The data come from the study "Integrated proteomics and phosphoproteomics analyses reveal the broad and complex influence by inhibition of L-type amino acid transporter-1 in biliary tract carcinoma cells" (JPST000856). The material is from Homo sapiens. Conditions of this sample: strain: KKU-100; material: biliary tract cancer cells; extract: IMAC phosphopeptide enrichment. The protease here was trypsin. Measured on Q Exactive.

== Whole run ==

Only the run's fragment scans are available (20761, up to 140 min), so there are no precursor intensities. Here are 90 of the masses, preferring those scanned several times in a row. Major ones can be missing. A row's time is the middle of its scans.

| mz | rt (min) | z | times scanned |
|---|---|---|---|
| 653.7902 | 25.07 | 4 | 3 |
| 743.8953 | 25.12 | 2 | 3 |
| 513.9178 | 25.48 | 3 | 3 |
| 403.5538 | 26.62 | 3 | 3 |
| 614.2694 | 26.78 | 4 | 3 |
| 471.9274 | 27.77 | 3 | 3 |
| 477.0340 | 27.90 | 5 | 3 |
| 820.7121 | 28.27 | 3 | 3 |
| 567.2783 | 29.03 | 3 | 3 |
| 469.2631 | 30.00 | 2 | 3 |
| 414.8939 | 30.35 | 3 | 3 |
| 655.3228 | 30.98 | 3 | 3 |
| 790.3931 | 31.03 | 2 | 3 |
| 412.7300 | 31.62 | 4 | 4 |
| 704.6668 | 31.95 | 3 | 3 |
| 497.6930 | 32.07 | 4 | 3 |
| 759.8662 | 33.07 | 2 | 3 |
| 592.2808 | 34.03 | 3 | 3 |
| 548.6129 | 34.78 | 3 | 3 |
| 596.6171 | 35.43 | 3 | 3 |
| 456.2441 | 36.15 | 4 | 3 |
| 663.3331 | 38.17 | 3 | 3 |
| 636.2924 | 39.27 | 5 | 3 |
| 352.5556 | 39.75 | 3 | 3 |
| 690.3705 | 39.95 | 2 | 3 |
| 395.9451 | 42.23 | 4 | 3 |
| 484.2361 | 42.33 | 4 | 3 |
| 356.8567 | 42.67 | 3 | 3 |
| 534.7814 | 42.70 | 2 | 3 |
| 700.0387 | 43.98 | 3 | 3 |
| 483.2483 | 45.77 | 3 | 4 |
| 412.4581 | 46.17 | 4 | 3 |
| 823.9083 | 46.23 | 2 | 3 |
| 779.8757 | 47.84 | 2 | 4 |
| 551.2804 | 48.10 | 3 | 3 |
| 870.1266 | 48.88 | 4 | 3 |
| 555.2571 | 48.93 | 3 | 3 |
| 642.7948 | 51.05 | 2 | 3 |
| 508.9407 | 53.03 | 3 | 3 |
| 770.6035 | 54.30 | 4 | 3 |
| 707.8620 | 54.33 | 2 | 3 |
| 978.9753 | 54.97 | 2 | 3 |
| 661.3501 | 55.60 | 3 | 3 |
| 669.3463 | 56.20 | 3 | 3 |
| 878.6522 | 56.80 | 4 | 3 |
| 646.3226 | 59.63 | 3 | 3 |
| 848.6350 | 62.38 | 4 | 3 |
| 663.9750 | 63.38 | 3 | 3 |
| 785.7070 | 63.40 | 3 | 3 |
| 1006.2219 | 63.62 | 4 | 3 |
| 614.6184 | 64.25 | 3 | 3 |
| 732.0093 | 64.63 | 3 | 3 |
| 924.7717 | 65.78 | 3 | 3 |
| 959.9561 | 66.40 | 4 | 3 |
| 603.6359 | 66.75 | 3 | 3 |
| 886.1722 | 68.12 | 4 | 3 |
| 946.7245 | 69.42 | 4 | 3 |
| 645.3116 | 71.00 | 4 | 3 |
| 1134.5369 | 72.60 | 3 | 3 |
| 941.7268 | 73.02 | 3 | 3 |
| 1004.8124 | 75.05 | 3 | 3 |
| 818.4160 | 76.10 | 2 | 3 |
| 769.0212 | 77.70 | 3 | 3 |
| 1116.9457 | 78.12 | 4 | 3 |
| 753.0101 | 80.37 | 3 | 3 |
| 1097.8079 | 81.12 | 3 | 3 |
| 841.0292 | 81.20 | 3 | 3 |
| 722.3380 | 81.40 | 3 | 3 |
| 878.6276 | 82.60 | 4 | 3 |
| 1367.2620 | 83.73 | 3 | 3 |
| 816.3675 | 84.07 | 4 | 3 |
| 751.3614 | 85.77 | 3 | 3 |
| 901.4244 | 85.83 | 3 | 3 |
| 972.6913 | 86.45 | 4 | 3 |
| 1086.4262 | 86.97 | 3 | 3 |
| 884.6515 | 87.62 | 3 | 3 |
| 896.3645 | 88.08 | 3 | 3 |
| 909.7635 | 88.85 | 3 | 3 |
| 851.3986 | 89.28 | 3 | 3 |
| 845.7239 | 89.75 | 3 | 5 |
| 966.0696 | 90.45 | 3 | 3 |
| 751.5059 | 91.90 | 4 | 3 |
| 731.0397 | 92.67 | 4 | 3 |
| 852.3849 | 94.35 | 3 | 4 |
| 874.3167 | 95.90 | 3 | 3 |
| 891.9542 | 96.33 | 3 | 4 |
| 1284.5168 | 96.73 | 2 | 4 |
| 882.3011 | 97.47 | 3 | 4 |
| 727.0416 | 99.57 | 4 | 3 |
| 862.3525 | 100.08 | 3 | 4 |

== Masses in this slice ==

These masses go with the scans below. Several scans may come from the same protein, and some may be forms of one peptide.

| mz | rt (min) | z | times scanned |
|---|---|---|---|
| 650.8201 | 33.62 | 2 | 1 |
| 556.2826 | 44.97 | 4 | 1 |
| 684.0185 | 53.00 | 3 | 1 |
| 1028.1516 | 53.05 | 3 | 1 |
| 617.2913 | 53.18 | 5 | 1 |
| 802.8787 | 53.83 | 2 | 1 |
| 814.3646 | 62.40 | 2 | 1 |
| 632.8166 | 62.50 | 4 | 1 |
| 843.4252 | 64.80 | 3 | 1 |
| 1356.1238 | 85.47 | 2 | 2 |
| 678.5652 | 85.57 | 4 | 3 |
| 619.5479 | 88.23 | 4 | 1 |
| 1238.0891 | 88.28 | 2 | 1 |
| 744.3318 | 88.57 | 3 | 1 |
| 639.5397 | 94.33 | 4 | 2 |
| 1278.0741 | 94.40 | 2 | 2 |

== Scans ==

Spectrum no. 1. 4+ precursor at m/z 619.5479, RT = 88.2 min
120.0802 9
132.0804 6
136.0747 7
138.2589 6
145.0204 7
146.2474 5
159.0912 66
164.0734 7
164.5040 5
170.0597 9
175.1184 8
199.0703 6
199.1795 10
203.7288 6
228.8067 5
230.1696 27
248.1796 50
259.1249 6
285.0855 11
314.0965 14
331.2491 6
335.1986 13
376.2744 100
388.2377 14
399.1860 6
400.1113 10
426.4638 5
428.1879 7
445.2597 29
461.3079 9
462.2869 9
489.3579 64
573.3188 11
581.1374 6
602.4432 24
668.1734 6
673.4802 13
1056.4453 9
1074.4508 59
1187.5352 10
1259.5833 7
Identified fragments: y1 at 376.2744, y2 at 489.3579, y3 at 602.4432, y4 at 673.4802, b2 at 388.2377, b3 at 445.2597, b4 at 573.3188, b9-H3PO4 at 1074.4508, b10-H3PO4 at 1187.5352, immonium W at 159.0912, tag ion at 230.1696
First choice: (+229.16)-GTGQS(+79.97)DDSDIWDDTALIK(+229.16), probability 0.55; else (+229.16)-GTGQSDDS(+79.97)DIWDDTALIK(+229.16), probability 0.45
The doubt is over which residue is modified.
Protein: Survival motor neuron protein (SMN1, Q16637)

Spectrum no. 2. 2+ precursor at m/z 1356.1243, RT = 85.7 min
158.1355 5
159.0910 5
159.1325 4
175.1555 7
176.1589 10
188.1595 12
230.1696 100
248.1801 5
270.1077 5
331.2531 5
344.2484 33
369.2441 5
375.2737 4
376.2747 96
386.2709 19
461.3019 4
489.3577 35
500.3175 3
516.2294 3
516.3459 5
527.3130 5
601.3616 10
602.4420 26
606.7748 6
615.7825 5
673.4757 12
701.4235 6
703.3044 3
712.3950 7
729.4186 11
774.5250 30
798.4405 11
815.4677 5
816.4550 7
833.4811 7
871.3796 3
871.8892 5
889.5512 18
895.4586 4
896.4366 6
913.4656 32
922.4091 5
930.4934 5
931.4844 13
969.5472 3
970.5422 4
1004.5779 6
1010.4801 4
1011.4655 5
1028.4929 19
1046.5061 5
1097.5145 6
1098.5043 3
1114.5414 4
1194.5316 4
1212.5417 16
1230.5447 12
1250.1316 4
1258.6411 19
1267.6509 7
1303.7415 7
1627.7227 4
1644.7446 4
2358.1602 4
Identified fragments: y1 at 376.2747, y2 at 489.3577, y3 at 602.4420, y4 at 673.4757, y5 at 774.5250, y6 at 889.5512, y7 at 1004.5779, y9 at 1303.7415, b1 at 386.2709, b4 at 601.3616, b5 at 729.4186, b3-NH3 at 527.3130, b5-NH3 at 712.3950, b6-H3PO4 at 798.4405, b7-H3PO4 at 913.4656, b8-H3PO4 at 1028.4929, a3 at 516.3459, a5 at 701.4235, immonium W at 159.0910, tag ion at 230.1696
First choice: (+229.16)-RGTGQS(+79.97)DDS(+79.97)DIWDDTALIK(+229.16), probability 0.95
Protein: Survival motor neuron protein (SMN1, Q16637)

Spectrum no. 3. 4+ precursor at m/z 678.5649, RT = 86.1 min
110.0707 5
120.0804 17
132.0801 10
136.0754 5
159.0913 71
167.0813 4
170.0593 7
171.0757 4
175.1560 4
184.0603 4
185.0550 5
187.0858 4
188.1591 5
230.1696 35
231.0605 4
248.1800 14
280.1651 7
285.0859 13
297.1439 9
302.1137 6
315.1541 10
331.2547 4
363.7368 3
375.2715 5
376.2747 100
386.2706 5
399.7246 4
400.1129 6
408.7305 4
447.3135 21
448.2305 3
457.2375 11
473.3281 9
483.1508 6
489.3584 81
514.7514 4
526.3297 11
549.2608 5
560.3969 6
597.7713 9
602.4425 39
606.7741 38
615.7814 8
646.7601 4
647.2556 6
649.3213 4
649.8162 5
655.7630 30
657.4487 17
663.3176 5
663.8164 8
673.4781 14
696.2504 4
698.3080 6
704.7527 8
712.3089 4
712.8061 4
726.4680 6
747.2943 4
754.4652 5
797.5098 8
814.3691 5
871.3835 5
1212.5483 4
Same neutral mass as scan 2, in a different charge state and at about the same time. The peaks in common include scan 2's b1, y1, y2, y3 and y4.
Identified fragments: y1 at 376.2747, y2 at 489.3584, y3 at 602.4425, y4 at 673.4781, b1 at 386.2706, b10^2 at 704.7527, b3-H2O at 526.3297, b6-H3PO4^2 at 399.7246, b7-H3PO4^2 at 457.2375, b8-H3PO4^2 at 514.7514, b10-H3PO4^2 at 655.7630, b11-H3PO4^2 at 712.3089, DD internal at 231.0605, WD internal at 302.1137, immonium W at 159.0913, tag ion at 230.1696, b11-H3PO4^2+i at 712.8061
First choice: (+229.16)-RGTGQS(+79.97)DDS(+79.97)DIWDDTALIK(+229.16), probability 0.55; else (+229.16)-RGT(+79.97)GQSDDS(+79.97)DIWDDTALIK(+229.16), probability 0.40
The doubt is over which residue is modified.
Protein: Survival motor neuron protein (SMN1, Q16637)

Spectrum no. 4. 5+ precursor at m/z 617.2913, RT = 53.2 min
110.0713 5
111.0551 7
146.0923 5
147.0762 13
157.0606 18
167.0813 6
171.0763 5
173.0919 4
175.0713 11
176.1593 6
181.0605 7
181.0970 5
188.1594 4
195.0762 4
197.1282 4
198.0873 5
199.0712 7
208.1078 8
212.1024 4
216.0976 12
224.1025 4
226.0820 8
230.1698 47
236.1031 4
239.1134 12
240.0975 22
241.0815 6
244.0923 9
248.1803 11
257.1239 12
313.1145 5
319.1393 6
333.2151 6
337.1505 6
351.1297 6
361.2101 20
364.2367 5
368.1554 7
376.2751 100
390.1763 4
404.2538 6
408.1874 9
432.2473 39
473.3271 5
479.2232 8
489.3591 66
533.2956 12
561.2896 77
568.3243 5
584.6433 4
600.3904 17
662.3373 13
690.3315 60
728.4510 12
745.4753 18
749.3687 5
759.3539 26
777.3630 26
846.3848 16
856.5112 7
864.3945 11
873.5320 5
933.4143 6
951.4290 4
Identified fragments: y1 at 376.2751, y2 at 489.3591, y4 at 745.4753, y5 at 873.5320, b1 at 361.2101, b2 at 432.2473, b3 at 561.2896, b4 at 690.3315, b5 at 777.3630, b6 at 864.3945, b7 at 951.4290, y3-NH3 at 600.3904, y4-NH3 at 728.4510, y5-NH3 at 856.5112, b5-H2O at 759.3539, b6-H2O at 846.3848, b7-H2O at 933.4143, a1 at 333.2151, a2 at 404.2538, a3 at 533.2956, a4 at 662.3373, a5 at 749.3687, SS-CO internal at 147.0762, SS-H2O internal at 157.0606, TA internal at 173.0919, SS internal at 175.0713, SQ-H2O internal at 198.0873, SQ internal at 216.0976, QQ internal at 257.1239, tag ion at 230.1698
First choice: (+229.16)-MAEESSSSSSSSS(+79.97)PTAATSQQQQLK(+229.16), probability 0.30; else (+229.16)-MAEESSSSS(+79.97)SSSSPTAATSQQQQLK(+229.16), probability 0.10; else (+229.16)-MAEESSSS(+79.97)SSSSSPTAATSQQQQLK(+229.16), probability 0.10; else (+229.16)-MAEESSSSSS(+79.97)SSSPTAATSQQQQLK(+229.16), probability 0.05
The doubt is over which residue is modified.
Protein: Cullin-4B (CUL4B, Q13620), if the peptide is right

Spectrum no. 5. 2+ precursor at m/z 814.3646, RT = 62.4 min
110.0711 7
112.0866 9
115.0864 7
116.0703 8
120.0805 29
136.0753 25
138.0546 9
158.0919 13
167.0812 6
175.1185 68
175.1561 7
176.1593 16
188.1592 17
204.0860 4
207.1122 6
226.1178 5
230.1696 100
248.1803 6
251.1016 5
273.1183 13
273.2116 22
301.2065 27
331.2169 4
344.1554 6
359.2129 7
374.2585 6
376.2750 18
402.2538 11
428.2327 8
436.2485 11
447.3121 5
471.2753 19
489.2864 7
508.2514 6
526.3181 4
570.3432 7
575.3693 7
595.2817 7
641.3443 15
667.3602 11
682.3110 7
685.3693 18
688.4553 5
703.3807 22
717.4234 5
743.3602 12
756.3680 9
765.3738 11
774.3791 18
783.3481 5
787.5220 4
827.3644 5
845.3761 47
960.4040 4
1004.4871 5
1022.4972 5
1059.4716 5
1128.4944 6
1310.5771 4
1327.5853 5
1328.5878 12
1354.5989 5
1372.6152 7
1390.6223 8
Identified fragments: y1 at 175.1185, y4 at 508.2514, y5 at 595.2817, y6 at 682.3110, y7 at 845.3761, y8 at 960.4040, y9 at 1059.4716, b1 at 301.2065, b2 at 402.2538, b5 at 783.3481, y1-NH3 at 158.0919, y2-NH3 at 273.1183, y3-NH3 at 344.1554, y7-H2O at 827.3644, y10-H3PO4 at 1128.4944, b3-H3PO4 at 471.2753, b4-H3PO4 at 570.3432, b5-H3PO4 at 685.3693, b8-H3PO4 at 1022.4972, a1 at 273.2116, a2 at 374.2585, p-H3PO4^2 at 765.3738, YS internal at 251.1016, immonium R-NH3 at 112.0866, immonium F at 120.0805, immonium Y at 136.0753, tag ion at 230.1696
First choice: (+229.16)-ATS(+79.97)VDYSSFADR, probability 0.99
Protein: Isoform 2 of C2 domain-containing protein 5 (C2CD5, Q86YS7-2)

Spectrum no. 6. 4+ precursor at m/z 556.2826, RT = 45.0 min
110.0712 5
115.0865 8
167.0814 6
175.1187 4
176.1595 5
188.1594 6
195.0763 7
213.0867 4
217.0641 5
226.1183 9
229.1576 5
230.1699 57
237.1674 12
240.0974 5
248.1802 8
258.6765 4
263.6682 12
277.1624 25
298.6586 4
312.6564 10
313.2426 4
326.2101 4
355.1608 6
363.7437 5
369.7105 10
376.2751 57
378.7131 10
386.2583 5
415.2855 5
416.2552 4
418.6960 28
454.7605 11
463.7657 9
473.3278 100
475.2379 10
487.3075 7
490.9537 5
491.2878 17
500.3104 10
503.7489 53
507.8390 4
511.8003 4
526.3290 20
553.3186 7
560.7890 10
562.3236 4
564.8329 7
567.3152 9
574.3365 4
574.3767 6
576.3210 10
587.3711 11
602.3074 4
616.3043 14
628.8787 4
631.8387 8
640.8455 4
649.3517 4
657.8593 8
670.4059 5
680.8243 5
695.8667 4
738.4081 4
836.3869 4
Identified fragments: y1 at 376.2751, y2 at 473.3278, y2^2 at 237.1674, y3 at 587.3711, b2^2 at 229.1576, b3^2 at 312.6564, b5 at 836.3869, b5^2 at 418.6960, b6^2 at 475.2379, b7^2 at 503.7489, b9^2 at 616.3043, b10^2 at 680.8243, y4-CH4SO at 670.4059, b3-H3PO4 at 526.3290, b3-H3PO4^2 at 263.6682, b5-H3PO4 at 738.4081, b5-H3PO4^2 at 369.7105, b7-H3PO4^2 at 454.7605, b9-H3PO4^2 at 567.3152, b10-H3PO4^2 at 631.8387, b11-H3PO4^2 at 695.8667, PD internal at 213.0867, PQ internal at 226.1183, PQE internal at 355.1608, tag ion at 230.1699
First choice: (+229.16)-ARS(+79.97)PDLGPQEQM(+15.99)NPK(+229.16), probability 0.99
Protein: Zinc finger and SCAN domain-containing protein 29 (ZSCAN29, Q8IWY8)

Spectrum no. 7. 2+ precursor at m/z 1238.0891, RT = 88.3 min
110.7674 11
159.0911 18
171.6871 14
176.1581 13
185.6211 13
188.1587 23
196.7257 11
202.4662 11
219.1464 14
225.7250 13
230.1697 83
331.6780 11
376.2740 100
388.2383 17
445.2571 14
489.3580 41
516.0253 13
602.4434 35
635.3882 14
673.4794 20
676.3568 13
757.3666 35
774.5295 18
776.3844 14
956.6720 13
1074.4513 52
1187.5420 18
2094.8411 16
Relative to scan 2, this peptide measures about 236.07 Da lighter. Shared peaks include that scan's y1, y2, y3, y4 and y5.
Identified fragments: y1 at 376.2740, y2 at 489.3580, y3 at 602.4434, y4 at 673.4794, y5 at 774.5295, b2 at 388.2383, b3 at 445.2571, b6-H3PO4 at 757.3666, b9-H3PO4 at 1074.4513, b10-H3PO4 at 1187.5420, immonium W at 159.0911, tag ion at 230.1697
First choice: (+229.16)-GTGQS(+79.97)DDSDIWDDTALIK(+229.16), probability 0.75; else (+229.16)-GTGQSDDS(+79.97)DIWDDTALIK(+229.16), probability 0.25
The doubt is over which residue is modified.
Protein: Survival motor neuron protein (SMN1, Q16637)

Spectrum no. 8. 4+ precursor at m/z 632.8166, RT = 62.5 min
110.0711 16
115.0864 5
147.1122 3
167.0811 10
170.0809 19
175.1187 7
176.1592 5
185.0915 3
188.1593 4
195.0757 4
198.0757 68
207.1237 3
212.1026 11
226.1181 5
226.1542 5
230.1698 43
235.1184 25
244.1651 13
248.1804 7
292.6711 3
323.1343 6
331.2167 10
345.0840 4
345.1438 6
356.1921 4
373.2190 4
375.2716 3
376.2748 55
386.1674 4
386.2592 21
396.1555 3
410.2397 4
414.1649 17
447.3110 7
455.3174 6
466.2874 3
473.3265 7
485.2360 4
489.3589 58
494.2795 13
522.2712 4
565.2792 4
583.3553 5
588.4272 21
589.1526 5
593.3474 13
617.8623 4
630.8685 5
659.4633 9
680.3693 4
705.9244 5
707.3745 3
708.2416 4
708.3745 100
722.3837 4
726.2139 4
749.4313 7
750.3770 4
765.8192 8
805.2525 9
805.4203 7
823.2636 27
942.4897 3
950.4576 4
Identified fragments: y1 at 376.2748, y2 at 489.3589, y3 at 588.4272, y4 at 659.4633, b1 at 331.2167, b2 at 494.2795, b3 at 593.3474, b4 at 708.3745, b5 at 805.4203, b6 at 942.4897, b7^2 at 522.2712, b10^2 at 765.8192, a2 at 466.2874, PH-CO internal at 207.1237, PN internal at 212.1026, PH internal at 235.1184, TY(+79.97) internal at 345.0840, TY(+79.97)ED internal at 589.1526, PHTY(+79.97)E internal at 708.2416, PHTY(+79.97)ED internal at 823.2636, immonium H at 110.0711, tag ion at 230.1698
First choice: (+229.16)-TYVDPHTY(+79.97)EDPNQAVLK(+229.16), probability 0.90; else (+229.16)-TYVDPHT(+79.97)YEDPNQAVLK(+229.16), probability 0.10
The doubt is over which residue is modified.
Protein: Ephrin type-A receptor 2 (EPHA2, P29317)

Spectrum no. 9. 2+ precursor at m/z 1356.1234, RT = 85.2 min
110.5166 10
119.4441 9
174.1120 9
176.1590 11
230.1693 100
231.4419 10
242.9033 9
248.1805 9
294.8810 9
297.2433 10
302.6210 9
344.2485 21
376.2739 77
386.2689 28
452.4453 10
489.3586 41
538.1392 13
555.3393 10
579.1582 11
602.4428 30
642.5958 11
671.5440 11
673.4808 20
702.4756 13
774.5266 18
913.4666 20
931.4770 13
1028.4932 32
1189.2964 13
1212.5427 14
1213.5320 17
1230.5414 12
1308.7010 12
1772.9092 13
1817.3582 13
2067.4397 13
Identified fragments: y1 at 376.2739, y2 at 489.3586, y3 at 602.4428, y4 at 673.4808, y5 at 774.5266, b1 at 386.2689, b7-H3PO4 at 913.4666, b8-H3PO4 at 1028.4932, tag ion at 230.1693
First choice: (+229.16)-RGTGQS(+79.97)DDS(+79.97)DIWDDTALIK(+229.16), probability 0.35; else (+229.16)-RGTGQSDDS(+79.97)DIWDDT(+79.97)ALIK(+229.16), probability 0.25; else (+229.16)-RGT(+79.97)GQSDDS(+79.97)DIWDDTALIK(+229.16), probability 0.25
The doubt is over which residue is modified.
Protein: Survival motor neuron protein (SMN1, Q16637)

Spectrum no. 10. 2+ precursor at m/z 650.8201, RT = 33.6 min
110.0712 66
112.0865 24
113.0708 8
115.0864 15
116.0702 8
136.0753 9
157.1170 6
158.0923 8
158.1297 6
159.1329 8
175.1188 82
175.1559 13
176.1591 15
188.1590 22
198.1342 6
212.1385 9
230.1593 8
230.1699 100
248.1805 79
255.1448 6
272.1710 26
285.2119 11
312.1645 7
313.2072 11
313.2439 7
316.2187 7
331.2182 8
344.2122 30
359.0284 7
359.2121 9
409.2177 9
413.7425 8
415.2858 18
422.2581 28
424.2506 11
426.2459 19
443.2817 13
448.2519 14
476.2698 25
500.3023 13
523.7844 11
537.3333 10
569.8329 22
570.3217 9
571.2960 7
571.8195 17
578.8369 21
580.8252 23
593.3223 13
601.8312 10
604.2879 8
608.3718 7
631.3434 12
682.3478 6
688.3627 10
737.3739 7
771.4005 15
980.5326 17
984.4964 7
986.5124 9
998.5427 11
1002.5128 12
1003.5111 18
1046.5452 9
Identified fragments: y1 at 175.1188, y2 at 331.2182, b1 at 344.2122, b2 at 443.2817, b3 at 500.3023, b4 at 631.3434, b5 at 688.3627, y1-NH3 at 158.0923, y2-H2O at 313.2072, b6-H2O at 771.4005, a1 at 316.2187, a2 at 415.2858, p-H3PO4^2 at 601.8312, immonium R-NH3 at 112.0865, tag ion at 230.1699
First choice: (+229.16)-NVGMGTT(+79.97)RR, probability 0.60; else (+229.16)-NVGMGT(+79.97)TRR, probability 0.30
The doubt is over which residue is modified.
Protein: CLIP-associating protein 1 (CLASP1, Q7Z460)

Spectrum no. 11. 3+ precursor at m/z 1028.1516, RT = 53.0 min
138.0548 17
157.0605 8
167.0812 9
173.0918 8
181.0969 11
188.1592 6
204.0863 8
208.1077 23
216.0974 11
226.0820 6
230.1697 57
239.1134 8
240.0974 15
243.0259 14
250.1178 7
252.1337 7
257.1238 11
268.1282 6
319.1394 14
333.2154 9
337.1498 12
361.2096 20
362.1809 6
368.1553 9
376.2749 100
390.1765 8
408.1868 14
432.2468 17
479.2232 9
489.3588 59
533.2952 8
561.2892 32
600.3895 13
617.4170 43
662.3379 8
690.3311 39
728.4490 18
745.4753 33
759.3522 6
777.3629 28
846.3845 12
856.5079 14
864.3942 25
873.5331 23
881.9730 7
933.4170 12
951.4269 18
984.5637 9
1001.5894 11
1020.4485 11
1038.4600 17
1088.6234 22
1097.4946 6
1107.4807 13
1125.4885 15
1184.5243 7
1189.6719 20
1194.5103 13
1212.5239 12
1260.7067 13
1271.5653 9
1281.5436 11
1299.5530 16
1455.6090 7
Identified fragments: y1 at 376.2749, y2 at 489.3588, y3 at 617.4170, y4 at 745.4753, y5 at 873.5331, y6 at 1001.5894, y7 at 1088.6234, y8 at 1189.6719, y9 at 1260.7067, b1 at 361.2096, b2 at 432.2468, b3 at 561.2892, b4 at 690.3311, b5 at 777.3629, b6 at 864.3942, b7 at 951.4269, b8 at 1038.4600, b9 at 1125.4885, b10 at 1212.5239, b11 at 1299.5530, y3-NH3 at 600.3895, y4-NH3 at 728.4490, y5-NH3 at 856.5079, y6-NH3 at 984.5637, b5-H2O at 759.3522, b6-H2O at 846.3845, b7-H2O at 933.4170, b8-H2O at 1020.4485, b9-H2O at 1107.4807, b10-H2O at 1194.5103, b11-H2O at 1281.5436, b13-H3PO4 at 1455.6090, a1 at 333.2154, a3 at 533.2952, a4 at 662.3379, a9 at 1097.4946, a10 at 1184.5243, a11 at 1271.5653, TA internal at 173.0918, SQ internal at 216.0974, QQ internal at 257.1238, tag ion at 230.1697
First choice: (+229.16)-MAEESSSSSSSSS(+79.97)PTAATSQQQQLK(+229.16), probability 0.80; else (+229.16)-MAEESSSSSSSS(+79.97)SPTAATSQQQQLK(+229.16), probability 0.10; else (+229.16)-MAEESSSSSSSSSPT(+79.97)AATSQQQQLK(+229.16), probability 0.05
The doubt is over which residue is modified.
Protein: Cullin-4B (CUL4B, Q13620)

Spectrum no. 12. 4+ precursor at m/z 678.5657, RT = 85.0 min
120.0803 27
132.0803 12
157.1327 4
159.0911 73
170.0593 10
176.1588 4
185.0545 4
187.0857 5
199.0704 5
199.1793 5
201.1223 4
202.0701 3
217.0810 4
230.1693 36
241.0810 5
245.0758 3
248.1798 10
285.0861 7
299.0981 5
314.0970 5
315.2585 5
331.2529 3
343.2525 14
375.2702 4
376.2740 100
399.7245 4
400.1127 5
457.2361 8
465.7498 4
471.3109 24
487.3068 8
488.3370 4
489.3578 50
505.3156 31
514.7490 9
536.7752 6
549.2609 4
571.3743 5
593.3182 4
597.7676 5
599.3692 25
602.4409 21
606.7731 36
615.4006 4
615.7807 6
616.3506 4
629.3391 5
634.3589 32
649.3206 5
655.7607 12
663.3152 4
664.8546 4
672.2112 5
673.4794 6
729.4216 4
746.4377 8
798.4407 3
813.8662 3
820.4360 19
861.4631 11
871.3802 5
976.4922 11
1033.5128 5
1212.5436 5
Same neutral mass as scan 2, at another charge. The peaks in common include that scan's b5, y1, y2, y3 and y4.
Identified fragments: y1 at 376.2740, y2 at 489.3578, y3 at 602.4409, y4 at 673.4794, b5 at 729.4216, b6-H3PO4 at 798.4407, b6-H3PO4^2 at 399.7245, b7-H3PO4^2 at 457.2361, b8-H3PO4^2 at 514.7490, b10-H3PO4^2 at 655.7607, immonium W at 159.0911, tag ion at 230.1693
First choice: (+229.16)-RGTGQS(+79.97)DDS(+79.97)DIWDDTALIK(+229.16), probability 0.75; else (+229.16)-RGTGQS(+79.97)DDSDIWDDT(+79.97)ALIK(+229.16), probability 0.15; else (+229.16)-RGT(+79.97)GQSDDS(+79.97)DIWDDTALIK(+229.16), probability 0.05
The doubt is over which residue is modified.
Protein: Survival motor neuron protein (SMN1, Q16637)

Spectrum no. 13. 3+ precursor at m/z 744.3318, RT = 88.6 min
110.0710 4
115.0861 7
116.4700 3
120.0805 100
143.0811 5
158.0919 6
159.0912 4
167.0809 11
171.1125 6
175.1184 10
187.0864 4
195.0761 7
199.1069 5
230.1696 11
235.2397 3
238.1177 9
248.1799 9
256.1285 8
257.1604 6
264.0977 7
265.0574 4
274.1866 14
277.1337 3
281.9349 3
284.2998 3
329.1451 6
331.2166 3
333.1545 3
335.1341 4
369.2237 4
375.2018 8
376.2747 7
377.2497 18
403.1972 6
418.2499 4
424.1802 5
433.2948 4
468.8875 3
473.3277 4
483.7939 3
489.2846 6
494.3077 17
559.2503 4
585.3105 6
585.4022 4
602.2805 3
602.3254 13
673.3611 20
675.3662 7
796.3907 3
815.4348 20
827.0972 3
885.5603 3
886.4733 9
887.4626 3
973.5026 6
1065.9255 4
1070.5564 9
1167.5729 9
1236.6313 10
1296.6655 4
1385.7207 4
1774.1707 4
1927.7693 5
Identified fragments: y1 at 175.1184, y2 at 274.1866, y5 at 602.3254, y6 at 673.3611, y8 at 815.4348, y9 at 886.4733, y10 at 973.5026, y11 at 1070.5564, y1-NH3 at 158.0919, y2-NH3 at 257.1604, y13-H3PO4 at 1236.6313, AA-CO internal at 115.0861, AA internal at 143.0811, PT-CO internal at 171.1125, PT internal at 199.1069, PTG-H2O internal at 238.1177, PTG internal at 256.1285, PS(+79.97) internal at 265.0574, AQE internal at 329.1451, FPTG internal at 403.1972, immonium F at 120.0805
First choice: (+42.01)-MFPTGFSSPS(+79.97)PSAAAAAQEVR, probability 0.65; else (+42.01)-MFPTGFSS(+79.97)PSPSAAAAAQEVR, probability 0.20
The doubt is over which residue is modified.
Protein: a variant or close relative of Cullin-4B (CUL4B, Q13620)

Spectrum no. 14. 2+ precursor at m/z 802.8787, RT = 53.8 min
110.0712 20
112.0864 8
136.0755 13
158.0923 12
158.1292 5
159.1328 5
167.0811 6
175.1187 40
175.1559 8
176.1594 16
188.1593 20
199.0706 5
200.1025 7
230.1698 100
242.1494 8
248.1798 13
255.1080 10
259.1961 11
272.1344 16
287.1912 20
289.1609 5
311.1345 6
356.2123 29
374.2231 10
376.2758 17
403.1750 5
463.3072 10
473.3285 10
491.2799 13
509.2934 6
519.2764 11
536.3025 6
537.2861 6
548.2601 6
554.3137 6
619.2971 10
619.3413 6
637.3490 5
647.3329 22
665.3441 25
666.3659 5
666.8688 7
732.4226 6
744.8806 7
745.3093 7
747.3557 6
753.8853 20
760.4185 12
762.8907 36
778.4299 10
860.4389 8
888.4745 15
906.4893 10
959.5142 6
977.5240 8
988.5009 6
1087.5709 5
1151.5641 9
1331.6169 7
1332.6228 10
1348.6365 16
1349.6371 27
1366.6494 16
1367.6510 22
Identified fragments: y1 at 175.1187, y2 at 289.1609, y4 at 548.2601, y5 at 619.2971, y6 at 747.3557, y7 at 860.4389, y8 at 988.5009, y9 at 1151.5641, b1 at 287.1912, b4 at 745.3093, y1-NH3 at 158.0923, y2-NH3 at 272.1344, y3-NH3 at 403.1750, b2-H3PO4 at 356.2123, b3-H3PO4 at 519.2764, b4-H3PO4 at 647.3329, b5-H3PO4 at 760.4185, b6-H3PO4 at 888.4745, b7-H3PO4 at 959.5142, b8-H3PO4 at 1087.5709, a1 at 259.1961, p-H3PO4^2 at 753.8853, immonium R-NH3 at 112.0864, immonium Y at 136.0755, tag ion at 230.1698
First choice: (+229.16)-GS(+79.97)YQLQAQMNR, probability 0.99
Protein: WD repeat-containing protein 13 (WDR13, Q9H1Z4)

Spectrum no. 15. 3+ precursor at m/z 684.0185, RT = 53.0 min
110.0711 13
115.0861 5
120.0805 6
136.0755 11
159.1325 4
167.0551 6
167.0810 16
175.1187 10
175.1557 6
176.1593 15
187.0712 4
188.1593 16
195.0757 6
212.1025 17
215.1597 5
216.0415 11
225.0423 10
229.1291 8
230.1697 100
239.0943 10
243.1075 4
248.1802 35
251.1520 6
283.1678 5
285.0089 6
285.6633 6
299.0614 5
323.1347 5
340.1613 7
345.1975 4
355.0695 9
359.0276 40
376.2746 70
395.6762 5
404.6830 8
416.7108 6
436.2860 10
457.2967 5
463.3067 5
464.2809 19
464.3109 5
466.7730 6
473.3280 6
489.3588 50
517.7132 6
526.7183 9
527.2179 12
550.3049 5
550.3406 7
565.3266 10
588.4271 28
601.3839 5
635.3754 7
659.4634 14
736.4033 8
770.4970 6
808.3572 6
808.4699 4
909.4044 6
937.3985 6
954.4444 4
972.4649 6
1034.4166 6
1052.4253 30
Compared with scan 8, the neutral mass is about 478.20 Da lighter. Recurring here: that scan's y1, y2, y3 and y4. Moved by the same mass, divided by the ion's charge: that scan's b6 to 464.2809 (b2 here), b7^2 to 283.1678 (b3^2 here), b10^2 to 526.7183 (b6^2 here).
Identified fragments: y1 at 376.2746, y2 at 489.3588, y3 at 588.4271, y4 at 659.4634, b2 at 464.2809, b3 at 565.3266, b3^2 at 283.1678, b4 at 808.3572, b4^2 at 404.6830, b5 at 937.3985, b6 at 1052.4253, b6^2 at 526.7183, y5-NH3 at 770.4970, b4-H2O^2 at 395.6762, b6-H2O at 1034.4166, b6-H2O^2 at 517.7132, a2 at 436.2860, a5 at 909.4044, PNQ internal at 340.1613, immonium H at 110.0711, immonium Y at 136.0755, immonium Y(ph) at 216.0415, tag ion at 230.1697, b6^2+i at 527.2179
First choice: (+229.16)-PHTY(+79.97)EDPNQAVLK(+229.16), probability 0.99
Protein: Ephrin type-A receptor 2 (EPHA2, P29317)

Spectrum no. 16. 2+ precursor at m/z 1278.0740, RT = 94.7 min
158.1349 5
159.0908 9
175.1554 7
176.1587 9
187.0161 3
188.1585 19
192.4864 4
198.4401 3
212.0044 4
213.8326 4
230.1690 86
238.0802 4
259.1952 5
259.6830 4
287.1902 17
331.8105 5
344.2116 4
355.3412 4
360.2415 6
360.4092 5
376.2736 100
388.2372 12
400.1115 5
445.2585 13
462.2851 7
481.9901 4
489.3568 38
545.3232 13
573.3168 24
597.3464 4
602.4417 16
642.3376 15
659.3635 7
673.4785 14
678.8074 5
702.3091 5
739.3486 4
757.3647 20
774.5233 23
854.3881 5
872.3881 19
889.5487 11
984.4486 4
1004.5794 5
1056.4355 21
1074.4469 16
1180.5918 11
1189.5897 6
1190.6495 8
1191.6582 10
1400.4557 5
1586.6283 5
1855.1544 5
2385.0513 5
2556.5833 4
Against scan 2, the neutral mass is about 156.10 Da lighter. Recurring here: that scan's y1, y2, y3, y4, y5, y6 and y7. Shifted by that mass: that scan's b4 to 445.2585 (b3 here), b5 to 573.3168 (b4 here).
Identified fragments: y1 at 376.2736, y2 at 489.3568, y3 at 602.4417, y4 at 673.4785, y5 at 774.5233, y6 at 889.5487, y7 at 1004.5794, y8 at 1190.6495, b1 at 287.1902, b2 at 388.2372, b3 at 445.2585, b4 at 573.3168, b5-H3PO4 at 642.3376, b6-H3PO4 at 757.3647, b7-H3PO4 at 872.3881, a1 at 259.1952, a2 at 360.2415, a4 at 545.3232, immonium W at 159.0908, tag ion at 230.1690, y8+i at 1191.6582
First choice: (+229.16)-GTGQS(+79.97)DDS(+79.97)DIWDDTALIK(+229.16), probability 0.99
Protein: Survival motor neuron protein (SMN1, Q16637)

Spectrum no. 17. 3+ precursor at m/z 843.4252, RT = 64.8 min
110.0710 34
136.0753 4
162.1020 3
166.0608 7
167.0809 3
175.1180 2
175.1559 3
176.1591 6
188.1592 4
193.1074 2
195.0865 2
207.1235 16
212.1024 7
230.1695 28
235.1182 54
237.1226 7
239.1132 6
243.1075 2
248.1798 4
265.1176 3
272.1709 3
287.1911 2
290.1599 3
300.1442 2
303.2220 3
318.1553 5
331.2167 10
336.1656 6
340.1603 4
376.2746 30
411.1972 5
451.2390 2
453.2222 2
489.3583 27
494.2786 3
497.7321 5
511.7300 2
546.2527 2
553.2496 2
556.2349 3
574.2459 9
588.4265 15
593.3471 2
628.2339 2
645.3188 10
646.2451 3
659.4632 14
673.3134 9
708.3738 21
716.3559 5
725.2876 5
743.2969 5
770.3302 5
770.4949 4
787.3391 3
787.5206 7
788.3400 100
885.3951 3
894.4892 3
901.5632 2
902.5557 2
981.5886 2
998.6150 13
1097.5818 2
Same neutral mass as scan 8, in a different charge state, but 2 min later. A modification may sit on another residue here, which would move the fragments between the two sites. Recurring here: scan 8's b1, y1, y2, y3 and y4.
Identified fragments: y1 at 376.2746, y2 at 489.3583, y3 at 588.4265, y4 at 659.4632, y5 at 787.5206, y6 at 901.5632, y7 at 998.6150, b1 at 331.2167, b2 at 574.2459, b3 at 673.3134, b4 at 788.3400, b5 at 885.3951, b6^2 at 511.7300, y5-NH3 at 770.4949, y7-NH3 at 981.5886, b2-H2O at 556.2349, b4-H2O at 770.3302, b7-H2O^2 at 553.2496, a1 at 303.2220, a2 at 546.2527, a3 at 645.3188, PH-CO internal at 207.1235, PN internal at 212.1024, PH internal at 235.1182, TY-CO internal at 237.1226, HT internal at 239.1132, NQ internal at 243.1075, TY internal at 265.1176, PHT-H2O internal at 318.1553, PHT internal at 336.1656, PNQ internal at 340.1603, PNQA internal at 411.1972, PHTYED internal at 743.2969, immonium H at 110.0710, immonium Y at 136.0753, tag ion at 230.1695
First choice: (+229.16)-TY(+79.97)VDPHTYEDPNQAVLK(+229.16), probability 0.90
Protein: Ephrin type-A receptor 2 (EPHA2, P29317)

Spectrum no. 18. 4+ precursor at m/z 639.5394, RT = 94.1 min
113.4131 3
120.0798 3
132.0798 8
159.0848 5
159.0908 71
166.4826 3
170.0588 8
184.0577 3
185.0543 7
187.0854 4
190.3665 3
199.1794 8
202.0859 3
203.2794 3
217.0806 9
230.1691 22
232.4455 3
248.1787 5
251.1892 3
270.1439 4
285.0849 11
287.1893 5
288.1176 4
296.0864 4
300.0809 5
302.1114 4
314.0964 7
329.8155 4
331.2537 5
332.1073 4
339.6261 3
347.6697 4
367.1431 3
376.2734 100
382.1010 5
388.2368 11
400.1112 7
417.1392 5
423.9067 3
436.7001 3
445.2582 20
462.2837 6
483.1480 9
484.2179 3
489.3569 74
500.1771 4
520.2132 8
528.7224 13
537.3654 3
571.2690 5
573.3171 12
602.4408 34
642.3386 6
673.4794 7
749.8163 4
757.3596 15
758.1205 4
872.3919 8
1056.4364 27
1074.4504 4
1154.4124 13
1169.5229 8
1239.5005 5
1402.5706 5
Same neutral mass as scan 16, in a different charge state. A modification may sit on another residue here, which would move the fragments between the two sites. Recurring here: that scan's b1, b2, b3, b4, y1, y2, y3 and y4.
Identified fragments: y1 at 376.2734, y2 at 489.3569, y3 at 602.4408, y4 at 673.4794, b1 at 287.1893, b2 at 388.2368, b3 at 445.2582, b4 at 573.3171, b5-H3PO4 at 642.3386, b6-H3PO4 at 757.3596, b7-H3PO4 at 872.3919, b9-H3PO4 at 1074.4504, b9-H2O at 1154.4124, WD internal at 302.1114, WDD internal at 417.1392, immonium W at 159.0908, tag ion at 230.1691
First choice: (+229.16)-GTGQS(+79.97)DDSDIWDDT(+79.97)ALIK(+229.16), probability 0.50; else (+229.16)-GTGQS(+79.97)DDS(+79.97)DIWDDTALIK(+229.16), probability 0.45
The doubt is over which residue is modified.
Protein: Survival motor neuron protein (SMN1, Q16637)

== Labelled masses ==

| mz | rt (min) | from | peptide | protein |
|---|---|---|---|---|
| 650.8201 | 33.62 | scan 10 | (+229.16)-NVGMGTT(+79.97)RR (site uncertain) | CLASP1 |
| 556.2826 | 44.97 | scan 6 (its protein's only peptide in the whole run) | (+229.16)-ARS(+79.97)PDLGPQEQM(+15.99)NPK(+229.16) | ZSCAN29 (rests on one peptide) |
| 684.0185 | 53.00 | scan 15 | (+229.16)-PHTY(+79.97)EDPNQAVLK(+229.16) | EPHA2 |
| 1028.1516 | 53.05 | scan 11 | (+229.16)-MAEESSSSSSSSS(+79.97)PTAATSQQQQLK(+229.16) (site uncertain) | CUL4B |
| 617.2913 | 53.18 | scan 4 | (+229.16)-MAEESSSSSSSSS(+79.97)PTAATSQQQQLK(+229.16) (only a guess) | CUL4B, if the peptide is right |
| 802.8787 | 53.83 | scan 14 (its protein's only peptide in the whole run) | (+229.16)-GS(+79.97)YQLQAQMNR | WDR13 (rests on one peptide) |
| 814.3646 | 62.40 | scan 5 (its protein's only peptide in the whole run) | (+229.16)-ATS(+79.97)VDYSSFADR | C2CD5 (rests on one peptide) |
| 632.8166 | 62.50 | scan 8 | (+229.16)-TYVDPHTY(+79.97)EDPNQAVLK(+229.16) (site uncertain) | EPHA2 |
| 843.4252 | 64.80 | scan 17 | (+229.16)-TY(+79.97)VDPHTYEDPNQAVLK(+229.16) | EPHA2 |
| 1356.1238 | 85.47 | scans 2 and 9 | (+229.16)-RGTGQS(+79.97)DDS(+79.97)DIWDDTALIK(+229.16) | SMN1 |
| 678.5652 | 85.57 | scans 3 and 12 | (+229.16)-RGTGQS(+79.97)DDS(+79.97)DIWDDTALIK(+229.16) (site uncertain) | SMN1 |
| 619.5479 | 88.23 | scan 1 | (+229.16)-GTGQS(+79.97)DDSDIWDDTALIK(+229.16) (site uncertain) | SMN1 |
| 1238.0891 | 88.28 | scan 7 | (+229.16)-GTGQS(+79.97)DDSDIWDDTALIK(+229.16) (site uncertain) | SMN1 |
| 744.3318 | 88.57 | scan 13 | (+42.01)-MFPTGFSSPS(+79.97)PSAAAAAQEVR (site uncertain) | a variant or close relative of CUL4B |
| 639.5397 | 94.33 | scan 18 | (+229.16)-GTGQS(+79.97)DDSDIWDDT(+79.97)ALIK(+229.16) (site uncertain) | SMN1 |
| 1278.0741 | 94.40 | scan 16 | (+229.16)-GTGQS(+79.97)DDS(+79.97)DIWDDTALIK(+229.16) | SMN1 |

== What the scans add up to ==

- Scans 1, 2, 3, 7, 9, 12, 16 and 18: 2 peptides of Survival motor neuron protein (SMN1, Q16637). These scans cover residues 23-41 of its 294 residues.
- Scans 8, 15 and 17: 2 peptides of Ephrin type-A receptor 2 (EPHA2, P29317). These scans cover residues 587-603 of its 976 residues.
- Scans 11 and 13: 2 peptides of Cullin-4B (CUL4B, Q13620) or of its close relatives. Scan 4 may belong here too.